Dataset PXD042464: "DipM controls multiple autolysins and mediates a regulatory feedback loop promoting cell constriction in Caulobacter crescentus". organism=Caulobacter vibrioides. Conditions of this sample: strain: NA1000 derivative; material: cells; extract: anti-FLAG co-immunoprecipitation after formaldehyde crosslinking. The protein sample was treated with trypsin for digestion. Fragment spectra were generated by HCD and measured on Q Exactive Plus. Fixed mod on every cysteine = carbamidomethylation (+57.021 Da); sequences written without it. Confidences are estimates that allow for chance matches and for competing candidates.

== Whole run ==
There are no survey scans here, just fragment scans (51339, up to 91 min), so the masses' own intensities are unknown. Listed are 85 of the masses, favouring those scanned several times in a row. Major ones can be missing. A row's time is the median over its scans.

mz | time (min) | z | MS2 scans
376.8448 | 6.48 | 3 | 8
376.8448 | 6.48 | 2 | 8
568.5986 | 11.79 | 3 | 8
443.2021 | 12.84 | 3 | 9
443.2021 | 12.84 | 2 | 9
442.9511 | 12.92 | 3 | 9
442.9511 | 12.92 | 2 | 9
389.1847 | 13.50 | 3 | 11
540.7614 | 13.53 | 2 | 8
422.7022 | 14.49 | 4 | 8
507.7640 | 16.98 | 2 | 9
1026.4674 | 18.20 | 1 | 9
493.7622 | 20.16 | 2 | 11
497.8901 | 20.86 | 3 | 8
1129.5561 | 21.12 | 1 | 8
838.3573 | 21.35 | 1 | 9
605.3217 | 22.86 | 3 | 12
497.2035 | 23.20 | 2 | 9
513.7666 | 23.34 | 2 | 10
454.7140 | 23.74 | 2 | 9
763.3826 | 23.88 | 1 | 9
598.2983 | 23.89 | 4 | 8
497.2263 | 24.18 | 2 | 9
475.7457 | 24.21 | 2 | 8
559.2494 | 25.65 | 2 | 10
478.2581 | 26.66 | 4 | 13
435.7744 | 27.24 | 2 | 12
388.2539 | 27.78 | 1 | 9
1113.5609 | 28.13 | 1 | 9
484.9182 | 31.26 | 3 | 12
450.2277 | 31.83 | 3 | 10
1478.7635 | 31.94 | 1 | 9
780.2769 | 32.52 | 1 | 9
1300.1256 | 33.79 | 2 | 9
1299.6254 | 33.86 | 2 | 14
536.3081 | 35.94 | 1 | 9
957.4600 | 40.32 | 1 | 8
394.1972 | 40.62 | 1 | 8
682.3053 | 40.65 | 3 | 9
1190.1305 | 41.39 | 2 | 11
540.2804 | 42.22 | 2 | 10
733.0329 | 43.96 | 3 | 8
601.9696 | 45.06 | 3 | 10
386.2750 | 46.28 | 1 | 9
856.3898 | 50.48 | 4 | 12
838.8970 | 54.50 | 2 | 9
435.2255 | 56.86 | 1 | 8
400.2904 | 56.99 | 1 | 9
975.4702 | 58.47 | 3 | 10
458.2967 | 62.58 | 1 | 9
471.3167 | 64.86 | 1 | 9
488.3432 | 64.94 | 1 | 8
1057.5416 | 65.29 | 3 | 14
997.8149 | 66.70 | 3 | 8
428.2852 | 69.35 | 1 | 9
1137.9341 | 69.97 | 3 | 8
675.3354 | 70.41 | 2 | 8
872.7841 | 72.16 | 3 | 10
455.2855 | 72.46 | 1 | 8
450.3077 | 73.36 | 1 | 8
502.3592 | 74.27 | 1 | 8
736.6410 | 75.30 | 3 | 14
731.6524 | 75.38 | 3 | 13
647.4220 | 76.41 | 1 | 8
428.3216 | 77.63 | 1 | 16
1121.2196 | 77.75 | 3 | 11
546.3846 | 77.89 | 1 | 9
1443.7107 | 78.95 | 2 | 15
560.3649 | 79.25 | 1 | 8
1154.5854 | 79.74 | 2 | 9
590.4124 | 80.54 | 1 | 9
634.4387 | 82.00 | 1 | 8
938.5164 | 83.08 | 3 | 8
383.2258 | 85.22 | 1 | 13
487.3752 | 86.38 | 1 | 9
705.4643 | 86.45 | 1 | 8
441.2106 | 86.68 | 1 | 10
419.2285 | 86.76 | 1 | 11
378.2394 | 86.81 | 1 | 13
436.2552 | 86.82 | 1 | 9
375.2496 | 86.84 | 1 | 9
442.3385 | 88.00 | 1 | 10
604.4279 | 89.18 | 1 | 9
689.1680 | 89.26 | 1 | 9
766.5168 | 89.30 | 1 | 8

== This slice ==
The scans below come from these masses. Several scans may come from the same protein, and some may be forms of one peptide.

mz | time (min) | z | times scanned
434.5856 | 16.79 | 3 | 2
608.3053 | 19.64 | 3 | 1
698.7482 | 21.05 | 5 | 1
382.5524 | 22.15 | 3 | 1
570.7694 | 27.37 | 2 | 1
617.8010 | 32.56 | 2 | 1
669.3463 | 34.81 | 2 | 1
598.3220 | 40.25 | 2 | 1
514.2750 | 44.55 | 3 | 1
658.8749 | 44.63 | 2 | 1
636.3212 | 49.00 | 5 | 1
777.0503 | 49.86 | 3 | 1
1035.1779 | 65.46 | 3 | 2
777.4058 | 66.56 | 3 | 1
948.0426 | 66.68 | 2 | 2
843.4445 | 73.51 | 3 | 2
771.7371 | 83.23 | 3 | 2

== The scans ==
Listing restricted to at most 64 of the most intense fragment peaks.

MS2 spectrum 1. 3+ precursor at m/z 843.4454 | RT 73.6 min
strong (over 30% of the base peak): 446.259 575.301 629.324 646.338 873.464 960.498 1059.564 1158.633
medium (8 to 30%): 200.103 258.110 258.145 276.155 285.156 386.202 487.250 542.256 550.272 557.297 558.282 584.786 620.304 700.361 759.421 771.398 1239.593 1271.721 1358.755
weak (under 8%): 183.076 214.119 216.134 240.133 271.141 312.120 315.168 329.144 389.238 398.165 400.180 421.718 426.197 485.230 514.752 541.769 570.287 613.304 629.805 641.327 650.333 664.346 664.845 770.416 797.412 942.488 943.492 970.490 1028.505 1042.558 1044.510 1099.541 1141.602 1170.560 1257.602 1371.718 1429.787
Identified fragments: 276.155 y2 +EK, 389.238 y3 +L, 446.259 y4 +G, 575.301 y5 +E, 646.338 y6 +A, 759.421 y7 +L, 873.464 y8 +N, 960.498 y9 +S, 1059.564 y10 +V, 1158.633 y11 +V, 1271.721 y12 +L, 1358.755 y13 +S, 1429.787 y14 +A, 216.134 b2 +SK, 487.250 b5 +EAA, 558.282 b6 +A, 629.324 b7 +A, 315.168 b7++, 700.361 b8 +A, 771.398 b9 +A, 386.202 b9++, 421.718 b10++ +A, 970.490 b11 +Q, 1099.541 b12 +E, 550.272 b12++, 1257.602 b14 +AS, 258.145 y2-H2O, 557.297 y5-H2O, 942.488 y9-H2O, 1141.602 y11-NH3, 1239.593 b14-H2O, 620.304 b14-H2O++, 200.103 internal AQ, 214.119 internal AAA, 258.110 internal QE, 271.141 internal AAQ, 285.156 internal AAAA, 329.144 internal AQE, 400.180 internal AAQE
Candidate: SKEAAAAAAAQEASLVVSNLAEGLEK
Confidence in the match: almost certain
Source protein: Chemoreceptor McpA (mcpA, Q00986)

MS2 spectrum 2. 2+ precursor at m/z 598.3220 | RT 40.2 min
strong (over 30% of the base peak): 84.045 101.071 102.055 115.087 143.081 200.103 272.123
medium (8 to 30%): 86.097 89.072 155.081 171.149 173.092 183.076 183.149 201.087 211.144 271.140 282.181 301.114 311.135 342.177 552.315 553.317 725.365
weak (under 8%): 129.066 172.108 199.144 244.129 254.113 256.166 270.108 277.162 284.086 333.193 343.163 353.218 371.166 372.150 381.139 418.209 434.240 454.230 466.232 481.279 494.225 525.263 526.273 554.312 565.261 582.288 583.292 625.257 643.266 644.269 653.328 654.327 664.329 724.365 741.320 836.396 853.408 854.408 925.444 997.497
Identified fragments: 333.193 y2 +WK, 434.240 y3 +T, 664.329 y5 +TE, 997.497 y8 +GYL, 199.144 b2 +VV, 256.166 b3 +G, 171.149 a2, 84.045 imm. E-H2O, 86.097 imm. L/I, 102.055 imm. E
Candidate: VVGYLTETWK
Confidence in the match: highly likely
Source protein: Zinc dependent phospholipase C/S1-P1 nuclease-family protein (CCNA_01183, A0A0H3C6P5)

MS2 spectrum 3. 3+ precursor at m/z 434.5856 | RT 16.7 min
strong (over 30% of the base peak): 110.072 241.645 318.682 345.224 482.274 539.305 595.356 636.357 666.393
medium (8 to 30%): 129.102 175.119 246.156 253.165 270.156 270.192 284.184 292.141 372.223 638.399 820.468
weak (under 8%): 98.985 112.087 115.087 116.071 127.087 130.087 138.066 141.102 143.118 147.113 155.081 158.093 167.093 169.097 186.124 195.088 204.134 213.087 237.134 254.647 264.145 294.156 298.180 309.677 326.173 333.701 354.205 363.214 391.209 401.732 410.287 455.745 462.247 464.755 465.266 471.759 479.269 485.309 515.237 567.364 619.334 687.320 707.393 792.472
Identified fragments: 175.119 y1 +R, 246.156 y2 +A, 345.224 y3 +V, 241.645 y4++ +H, 539.305 y5 +G, 270.156 y5++, 636.357 y6 +P, 318.682 y6++, 707.393 y7 +A, 354.205 y7++, 270.192 b2 +LR, 482.274 b4 +PD, 595.356 b5 +L, 298.180 b5++, 666.393 b6 +A, 333.701 b6++, 820.468 b8 +PG, 479.269 b9++ +H, 158.093 y1-NH3, 619.334 y6-NH3, 253.165 b2-NH3, 127.087 b2-NH3++, 401.732 b8-H2O++, 567.364 a5, 638.399 a6, 792.472 a8, 141.102 internal AP-CO, 155.081 internal PG, 167.093 internal GH-CO, 169.097 internal AP, 195.088 internal GH, 213.087 internal PD, 237.134 internal HV, 292.141 internal PGH, 294.156 internal GHV, 326.173 internal PDL, 391.209 internal PGHV, 462.247 internal PGHVA, 110.072 imm. H, 112.087 imm. R-NH3
Candidate: LRPDLAPGHVAR
Confidence in the match: almost certain
Source protein: Peptidyl-prolyl cis-trans isomerase (CCNA_01655, A0A0H3C7Y1)

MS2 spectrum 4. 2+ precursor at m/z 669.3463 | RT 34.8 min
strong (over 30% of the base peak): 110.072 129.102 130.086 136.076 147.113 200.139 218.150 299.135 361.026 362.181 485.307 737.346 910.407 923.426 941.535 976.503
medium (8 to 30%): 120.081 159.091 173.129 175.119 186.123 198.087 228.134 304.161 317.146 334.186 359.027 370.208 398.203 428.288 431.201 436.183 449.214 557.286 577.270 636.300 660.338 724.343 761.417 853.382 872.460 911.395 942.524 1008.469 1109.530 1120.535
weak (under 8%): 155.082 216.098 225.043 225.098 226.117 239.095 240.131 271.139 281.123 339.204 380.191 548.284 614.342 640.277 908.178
Identified fragments: 147.113 y1 +K, 218.150 y2 +A, 428.288 y4 +PL, 485.307 y5 +G, 614.342 y6 +E, 761.417 y7 +F, 976.503 y9 +SQ, 557.286 y10++ +H, 362.181 b3 +(pyro)-QIH, 449.214 b4 +S, 577.270 b5 +Q, 724.343 b6 +F, 853.382 b7 +E, 910.407 b8 +G, 1120.535 b10 +PL, 129.102 y1-H2O, 130.086 y1-NH3, 200.139 y2-H2O, 872.460 y8-NH3, 548.284 y10-H2O++, 431.201 b4-H2O, 334.186 a3, 660.338 precursor-H2O++, 155.082 internal GP, 225.098 internal HS, 339.204 internal GPLA, 110.072 imm. H, 120.081 imm. F
Candidate: (pyro)-QIHSQFEGPLAK
Confidence in the match: almost certain
Source protein: Zinc dependent phospholipase C/S1-P1 nuclease-family protein (CCNA_01183, A0A0H3C6P5)
Probable second peptide in the scan: GSATVWTCDLTK [z=2] - 216.098 b3, 317.146 b4, 636.300 y5, 737.346 y6, 923.426 y7

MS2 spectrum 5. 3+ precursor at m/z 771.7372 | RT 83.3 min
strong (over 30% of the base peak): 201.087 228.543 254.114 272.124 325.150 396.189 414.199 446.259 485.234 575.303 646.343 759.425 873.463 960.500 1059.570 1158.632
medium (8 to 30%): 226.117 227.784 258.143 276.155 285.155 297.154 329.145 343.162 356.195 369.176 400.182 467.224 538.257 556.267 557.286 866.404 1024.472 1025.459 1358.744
Relative to scan 1, this peptide measures about 215.12 Da lighter. The peaks in common include scan 1's y5, y6, y7, y8, y9, y10, y11 and y13. Moved by the same mass: that scan's b5 to 272.124 (b3 here), b6 to 343.162 (b4 here), b7 to 414.199 (b5 here), b8 to 485.234 (b6 here), b9 to 556.267 (b7 here).
Identified fragments: 276.155 y2 +EK, 446.259 y4 +GL, 575.303 y5 +E, 646.343 y6 +A, 759.425 y7 +L, 873.463 y8 +N, 960.500 y9 +S, 1059.570 y10 +V, 1158.632 y11 +V, 1358.744 y13 +SL, 201.087 b2 +EA, 272.124 b3 +A, 343.162 b4 +A, 414.199 b5 +A, 485.234 b6 +A, 556.267 b7 +A, 258.143 y2-H2O, 557.286 y5-H2O, 254.114 b3-H2O, 325.150 b4-H2O, 396.189 b5-H2O, 467.224 b6-H2O, 538.257 b7-H2O, 866.404 b10-H2O, 1024.472 b12-H2O, 1025.459 b12-NH3, 285.155 internal AAAA, 329.145 internal AQE, 400.182 internal AAQE
Candidate: EAAAAAAAQEASLVVSNLAEGLEK
Confidence in the match: almost certain
Source protein: Chemoreceptor McpA (mcpA, Q00986)

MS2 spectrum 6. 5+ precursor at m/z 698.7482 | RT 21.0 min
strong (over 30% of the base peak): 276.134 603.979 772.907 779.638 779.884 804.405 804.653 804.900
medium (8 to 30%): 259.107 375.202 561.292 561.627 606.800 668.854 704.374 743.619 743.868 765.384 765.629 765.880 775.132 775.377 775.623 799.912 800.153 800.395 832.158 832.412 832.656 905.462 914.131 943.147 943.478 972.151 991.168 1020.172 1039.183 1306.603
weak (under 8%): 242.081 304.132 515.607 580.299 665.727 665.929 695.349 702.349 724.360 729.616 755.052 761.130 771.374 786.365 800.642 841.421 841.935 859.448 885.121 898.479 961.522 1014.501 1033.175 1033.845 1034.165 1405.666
Identified fragments: 702.349 y6, 898.479 y8 +PV, 668.854 y12++, 704.374 y13++ +A, 772.907 y14++ +H, 515.607 y14+++, 561.292 y15+++ +H, 580.299 y16+++ +G, 905.462 y17++ +A, 603.979 y17+++, 755.052 y22+++, 885.121 y25+++ +YAR, 914.131 y26+++ +S, 943.147 y27+++ +S, 972.151 y28+++ +S, 991.168 y29+++ +G, 1020.172 y30+++ +S, 1039.183 y31+++ +G, 276.134 b2 +FQ, 375.202 b3 +V, 259.107 b2-NH3, 1306.603 b13-H2O, 695.349 precursor-NH3^5, 561.627 y15+++ isotope, 943.478 y27+++ isotope
Candidate: FQVGSGSSSYARPAVADAGHHAPARNPVAEQQAR
Confidence in the match: almost certain
Source protein: Chemoreceptor McpA (mcpA, Q00986)

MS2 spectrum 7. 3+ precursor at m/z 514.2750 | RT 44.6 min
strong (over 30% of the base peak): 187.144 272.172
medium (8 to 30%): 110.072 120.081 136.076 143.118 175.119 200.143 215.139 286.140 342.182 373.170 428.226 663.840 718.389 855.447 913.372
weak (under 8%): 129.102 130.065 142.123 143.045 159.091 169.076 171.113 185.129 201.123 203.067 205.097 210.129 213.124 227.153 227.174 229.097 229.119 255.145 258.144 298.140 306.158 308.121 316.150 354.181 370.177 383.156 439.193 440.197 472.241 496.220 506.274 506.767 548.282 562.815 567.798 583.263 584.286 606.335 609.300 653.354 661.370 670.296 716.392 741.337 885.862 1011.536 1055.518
Identified fragments: 175.119 y1 +R, 272.172 y2 +P, 548.282 y4 +FE, 661.370 y5 +L, 718.389 y6 +G, 855.447 y7 +H, 428.226 y7++, 1011.536 y9 +GV, 506.274 y9++, 562.815 y10++ +L, 606.335 y11++ +S, 663.840 y12++ +D, 215.139 b2 +TI, 255.145 y2-NH3, 187.144 a2, 143.118 internal LG-CO, 171.113 internal LG, 201.123 internal SL, 203.067 internal DS, 229.119 internal ID, 258.144 internal SLG, 298.140 internal IDS-H2O, 316.150 internal IDS, 373.170 internal DSLG, 110.072 imm. H, 120.081 imm. F
Candidate: TIDSLGVHGLFEPR
Confidence in the match: almost certain
Source protein: Uncharacterized protein (CCNA_03974, A0A0H3J4A0)

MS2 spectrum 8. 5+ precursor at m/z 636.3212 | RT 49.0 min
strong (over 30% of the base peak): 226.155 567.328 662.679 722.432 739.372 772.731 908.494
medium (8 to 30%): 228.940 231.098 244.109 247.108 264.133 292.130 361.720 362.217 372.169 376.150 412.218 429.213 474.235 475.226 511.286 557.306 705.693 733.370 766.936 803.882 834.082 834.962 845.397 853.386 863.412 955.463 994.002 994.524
Identified fragments: 722.432 y7, 361.720 y7++, 908.494 y9 +GE, 567.328 y11++ +PK, 511.286 y15+++, 834.962 y16++ +H, 662.679 y19+++ +GME, 705.693 y20+++ +E, 739.372 y21+++ +T, 834.082 y24+++ +GQV, 292.130 b2 +QY, 863.412 b7, 376.150 b3-NH3, 474.235 b4-H2O, 845.397 b7-H2O, 264.133 a2, 226.155 internal PK, 231.098 internal TE, 244.109 internal WG, 372.169 internal WGQ, 412.218 internal PKGE
Candidate: QYTVWGQVTEGMEHVDALPKGEPPRAPGK
Confidence in the match: highly likely
Source protein: Peptidyl-prolyl cis-trans isomerase (CCNA_01655, A0A0H3C7Y1)

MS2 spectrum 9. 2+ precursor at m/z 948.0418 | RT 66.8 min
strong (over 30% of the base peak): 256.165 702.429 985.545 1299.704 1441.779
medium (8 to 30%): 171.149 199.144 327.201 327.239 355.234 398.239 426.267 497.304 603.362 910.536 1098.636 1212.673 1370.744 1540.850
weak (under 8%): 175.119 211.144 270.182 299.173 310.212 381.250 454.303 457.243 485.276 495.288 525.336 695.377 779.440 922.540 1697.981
Identified fragments: 175.119 y1 +R, 603.362 y5, 702.429 y6 +V, 985.545 y9 +PAD, 1098.636 y10 +L, 1212.673 y11 +N, 1299.704 y12 +S, 1370.744 y13 +A, 1441.779 y14 +A, 1540.850 y15 +V, 199.144 b2 +VV, 256.165 b3 +G, 355.234 b4 +V, 454.303 b5 +V, 525.336 b6 +A, 910.536 b10, 779.440 b9-H2O, 171.149 a2, 327.239 a4, 211.144 internal LP, 270.182 internal VVA, 327.201 internal GVVA
Candidate: VVGVVAASNLPADVPAFLR
Confidence in the match: almost certain
Source protein: Zinc dependent phospholipase C/S1-P1 nuclease-family protein (CCNA_01183, A0A0H3C6P5)

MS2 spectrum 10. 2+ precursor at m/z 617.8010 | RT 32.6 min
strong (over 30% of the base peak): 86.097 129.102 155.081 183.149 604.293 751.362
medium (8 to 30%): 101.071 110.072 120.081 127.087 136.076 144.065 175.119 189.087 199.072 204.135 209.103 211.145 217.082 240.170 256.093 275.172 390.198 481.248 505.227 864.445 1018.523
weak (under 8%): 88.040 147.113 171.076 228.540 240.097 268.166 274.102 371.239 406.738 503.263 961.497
Identified fragments: 147.113 y1 +K, 204.135 y2 +G, 275.172 y3 +A, 390.198 y4 +D, 505.227 y5 +D, 604.293 y6 +V, 751.362 y7 +F, 864.445 y8 +I, 961.497 y9 +P, 481.248 y9++, 1018.523 y10 +G, 217.082 b2 +DT, 274.102 b3 +G, 129.102 y1-H2O, 199.072 b2-H2O, 256.093 b3-H2O, 88.040 a1, 189.087 a2, 127.087 internal GP-CO, 155.081 internal GP, 183.149 internal PI-CO, 211.145 internal PI, 268.166 internal GPI, 86.097 imm. L/I, 120.081 imm. F
Candidate: DTGPIFVDDAGK
Confidence in the match: almost certain
Source protein: Porphyromonas-type peptidyl-arginine deiminase (CCNA_00211, A0A0H3C5E1)

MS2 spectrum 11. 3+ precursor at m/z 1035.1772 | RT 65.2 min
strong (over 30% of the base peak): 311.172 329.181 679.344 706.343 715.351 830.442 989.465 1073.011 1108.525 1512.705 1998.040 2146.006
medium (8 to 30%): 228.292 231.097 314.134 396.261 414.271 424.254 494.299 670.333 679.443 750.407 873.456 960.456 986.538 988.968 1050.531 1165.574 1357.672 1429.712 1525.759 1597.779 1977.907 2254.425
Identified fragments: no assignments
Candidate: no confident match

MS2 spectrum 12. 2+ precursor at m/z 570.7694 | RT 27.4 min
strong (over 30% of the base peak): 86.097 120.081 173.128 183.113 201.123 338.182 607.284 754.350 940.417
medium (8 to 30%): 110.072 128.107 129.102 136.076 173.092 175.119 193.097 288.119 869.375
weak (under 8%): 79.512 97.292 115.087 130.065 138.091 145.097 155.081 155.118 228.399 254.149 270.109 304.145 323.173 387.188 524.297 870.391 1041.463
Identified fragments: 175.119 y1 +R, 338.182 y2 +Y, 607.284 y5 +PGD, 304.145 y5++, 754.350 y6 +F, 869.375 y7 +D, 940.417 y8 +A, 1041.463 y9 +T, 201.123 b2 +VT, 387.188 b4 +AD, 183.113 b2-H2O, 254.149 b3-H2O, 173.128 a2, 145.097 internal TA-CO, 155.081 internal PG, 173.092 internal TA, 270.109 internal PGD, 288.119 internal TAD, 120.081 imm. F, 136.076 imm. Y
Candidate: VTADFPGDYR
Confidence in the match: almost certain
Source protein: Chemoreceptor McpA (mcpA, Q00986)

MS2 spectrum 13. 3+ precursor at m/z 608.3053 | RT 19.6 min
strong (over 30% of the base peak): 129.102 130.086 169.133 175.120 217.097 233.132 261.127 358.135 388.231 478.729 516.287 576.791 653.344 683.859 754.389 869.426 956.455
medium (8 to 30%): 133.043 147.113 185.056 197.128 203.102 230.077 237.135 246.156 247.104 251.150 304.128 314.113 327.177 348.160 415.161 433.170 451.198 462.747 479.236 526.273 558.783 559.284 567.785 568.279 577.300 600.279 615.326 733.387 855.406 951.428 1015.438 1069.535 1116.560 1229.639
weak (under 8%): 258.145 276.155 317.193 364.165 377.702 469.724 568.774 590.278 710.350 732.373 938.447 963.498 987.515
Identified fragments: 147.113 y1 +K, 276.155 y2 +E, 590.278 y5 +ADQ, 987.515 y8 +QLR, 1116.560 y9 +E, 558.783 y9++, 1229.639 y10 +L, 615.326 y10++, 683.859 y11++ +H, 733.387 y12++ +V, 230.077 b2 +DN, 358.135 b3 +Q, 710.350 b12++, 129.102 y1-H2O, 130.086 y1-NH3, 258.145 y2-H2O
Candidate: DNQVHLEQLRADQEK
Confidence in the match: almost certain
Source protein: Chemoreceptor McpA (mcpA, Q00986)

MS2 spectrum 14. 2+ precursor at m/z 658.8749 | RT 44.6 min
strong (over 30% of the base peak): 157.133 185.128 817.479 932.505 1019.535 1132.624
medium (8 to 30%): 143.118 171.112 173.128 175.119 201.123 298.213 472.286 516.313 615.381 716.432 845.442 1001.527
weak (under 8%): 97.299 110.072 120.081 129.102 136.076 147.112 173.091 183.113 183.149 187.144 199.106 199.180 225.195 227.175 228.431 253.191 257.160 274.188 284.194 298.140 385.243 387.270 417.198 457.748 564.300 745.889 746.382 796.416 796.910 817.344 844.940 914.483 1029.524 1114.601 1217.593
Identified fragments: 175.119 y1 +R, 274.188 y2 +V, 387.270 y3 +I, 516.313 y4 +E, 615.381 y5 +V, 716.432 y6 +T, 817.479 y7 +T, 932.505 y8 +D, 1019.535 y9 +S, 1132.624 y10 +L, 185.128 b2 +AL, 298.213 b3 +L, 385.243 b4 +S, 257.160 y2-NH3, 914.483 y8-H2O, 457.748 y8-H2O++, 1001.527 y9-H2O, 1114.601 y10-H2O, 157.133 a2, 173.128 internal LS-CO, 183.113 internal LS-H2O, 199.180 internal LL-CO, 201.123 internal LS, 227.175 internal LL, 417.198 internal LSDT
Candidate: ALLSDTTVEIVR
Confidence in the match: almost certain
Source protein: Porphyromonas-type peptidyl-arginine deiminase (CCNA_00211, A0A0H3C5E1)

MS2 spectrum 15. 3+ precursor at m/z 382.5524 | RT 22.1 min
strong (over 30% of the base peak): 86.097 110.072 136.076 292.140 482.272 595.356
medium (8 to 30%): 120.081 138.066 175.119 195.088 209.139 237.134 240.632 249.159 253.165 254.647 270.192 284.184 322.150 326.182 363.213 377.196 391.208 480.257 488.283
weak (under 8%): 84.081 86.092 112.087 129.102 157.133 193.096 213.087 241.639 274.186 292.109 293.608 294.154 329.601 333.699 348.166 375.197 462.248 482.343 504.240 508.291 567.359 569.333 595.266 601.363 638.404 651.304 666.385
Compared with scan 3, this peptide measures about 156.10 Da lighter. Recurring here: that scan's b2, b4, b5 and b6++. Shifted by that mass, divided by the ion's charge: scan 3's y6 to 480.257 (y5 here), y6++ to 240.632 (y5++ here).
Identified fragments: 326.182 y3 +HVA, 480.257 y5 +PG, 240.632 y5++, 270.192 b2 +LR, 482.272 b4 +PD, 241.639 b4++, 595.356 b5 +L, 333.699 b6++ +A, 253.165 b2-NH3, 175.119 b3-H2O++, 567.359 a5, 195.088 internal GH, 209.139 internal HV-CO, 213.087 internal PD, 237.134 internal HV, 292.140 internal PGH, 294.154 internal GHV, 391.208 internal PGHV, 86.097 imm. L/I, 110.072 imm. H, 112.087 imm. R-NH3
Candidate: LRPDLAPGHVA
Confidence in the match: almost certain
Source protein: Peptidyl-prolyl cis-trans isomerase (CCNA_01655, A0A0H3C7Y1)

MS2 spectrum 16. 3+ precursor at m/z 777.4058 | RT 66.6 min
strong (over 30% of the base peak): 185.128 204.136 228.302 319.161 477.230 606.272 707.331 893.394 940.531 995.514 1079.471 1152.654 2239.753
Identified fragments: 204.136 y2 +GK, 319.161 y3 +N(deam), 477.230 y5 +SA, 606.272 y6 +E, 707.331 y7 +T, 893.394 y8 +W, 1079.471 y10 +DA, 185.128 b2 +IA, 940.531 b10, 1152.654 b12 +LV
Candidate: IAAGATALRDLVVDAWTESAN(deam)GK
Confidence in the match: highly likely
Source protein: Zinc dependent phospholipase C/S1-P1 nuclease-family protein (CCNA_01183, A0A0H3C6P5)

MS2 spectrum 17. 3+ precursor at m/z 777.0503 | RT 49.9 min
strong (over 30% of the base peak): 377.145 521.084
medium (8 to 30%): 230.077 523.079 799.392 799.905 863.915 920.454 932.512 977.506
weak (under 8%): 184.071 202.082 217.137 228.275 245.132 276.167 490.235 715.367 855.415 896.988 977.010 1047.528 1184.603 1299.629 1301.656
Identified fragments: 276.167 y2 +TR, 932.512 y9, 1047.528 y10 +D, 1184.603 y11 +H, 1299.629 y12 +D, 799.392 y16++, 863.915 y17++ +E, 920.454 y18++ +L, 977.010 y19++ +I, 230.077 b2 +ND, 377.145 b3 +F, 490.235 b4 +I, 855.415 y17-NH3++, 202.082 a2, 977.506 y19++ isotope
Candidate: NDFILEGGALDHDGNGTILTTR
Confidence in the match: highly likely
Source protein: Porphyromonas-type peptidyl-arginine deiminase (CCNA_00211, A0A0H3C5E1)

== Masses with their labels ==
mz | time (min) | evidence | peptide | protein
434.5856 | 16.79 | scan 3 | LRPDLAPGHVAR | Peptidyl-prolyl cis-trans isomerase (A0A0H3C7Y1)
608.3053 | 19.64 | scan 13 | DNQVHLEQLRADQEK | mcpA
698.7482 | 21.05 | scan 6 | FQVGSGSSSYARPAVADAGHHAPARNPVAEQQAR | mcpA
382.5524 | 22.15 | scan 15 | LRPDLAPGHVA | Peptidyl-prolyl cis-trans isomerase (A0A0H3C7Y1)
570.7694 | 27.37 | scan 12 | VTADFPGDYR | mcpA
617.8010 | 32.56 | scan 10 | DTGPIFVDDAGK | Porphyromonas-type peptidyl-arginine deiminase (A0A0H3C5E1)
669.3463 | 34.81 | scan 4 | (pyro)-QIHSQFEGPLAK | Zinc dependent phospholipase C/S1-P1 nuclease-family protein (A0A0H3C6P5)
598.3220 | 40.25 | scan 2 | VVGYLTETWK | Zinc dependent phospholipase C/S1-P1 nuclease-family protein (A0A0H3C6P5)
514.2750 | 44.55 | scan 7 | TIDSLGVHGLFEPR | Uncharacterized protein (A0A0H3J4A0)
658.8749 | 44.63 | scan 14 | ALLSDTTVEIVR | Porphyromonas-type peptidyl-arginine deiminase (A0A0H3C5E1)
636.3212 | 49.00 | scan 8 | QYTVWGQVTEGMEHVDALPKGEPPRAPGK | Peptidyl-prolyl cis-trans isomerase (A0A0H3C7Y1)
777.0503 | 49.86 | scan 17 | NDFILEGGALDHDGNGTILTTR | Porphyromonas-type peptidyl-arginine deiminase (A0A0H3C5E1)
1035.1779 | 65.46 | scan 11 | no label | -
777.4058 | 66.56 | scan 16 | IAAGATALRDLVVDAWTESAN(deam)GK | Zinc dependent phospholipase C/S1-P1 nuclease-family protein (A0A0H3C6P5)
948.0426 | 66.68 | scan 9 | VVGVVAASNLPADVPAFLR | Zinc dependent phospholipase C/S1-P1 nuclease-family protein (A0A0H3C6P5)
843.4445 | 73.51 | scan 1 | SKEAAAAAAAQEASLVVSNLAEGLEK | mcpA
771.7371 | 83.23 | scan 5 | EAAAAAAAQEASLVVSNLAEGLEK | mcpA

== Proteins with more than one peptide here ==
- Scans 1, 5, 6, 12 and 13: 5 peptides of Chemoreceptor McpA (mcpA, Q00986). These scans cover residues 262-276, 287-312, 322-331 and 596-629 of its 657 residues.
- Scans 2, 4, 9 and 16: 4 peptides of Zinc dependent phospholipase C/S1-P1 nuclease-family protein (CCNA_01183, A0A0H3C6P5). These scans cover residues 33-51, 218-229, 255-264 and 293-315 of its 342 residues.
- Scans 3, 8 and 15: 3 peptides of Peptidyl-prolyl cis-trans isomerase (CCNA_01655, A0A0H3C7Y1). These scans cover residues 22-33 and 117-145 of its 155 residues.
- Scans 10, 14 and 17: 3 peptides of Porphyromonas-type peptidyl-arginine deiminase (CCNA_00211, A0A0H3C5E1). These scans cover residues 67-78, 88-99 and 137-158 of its 335 residues.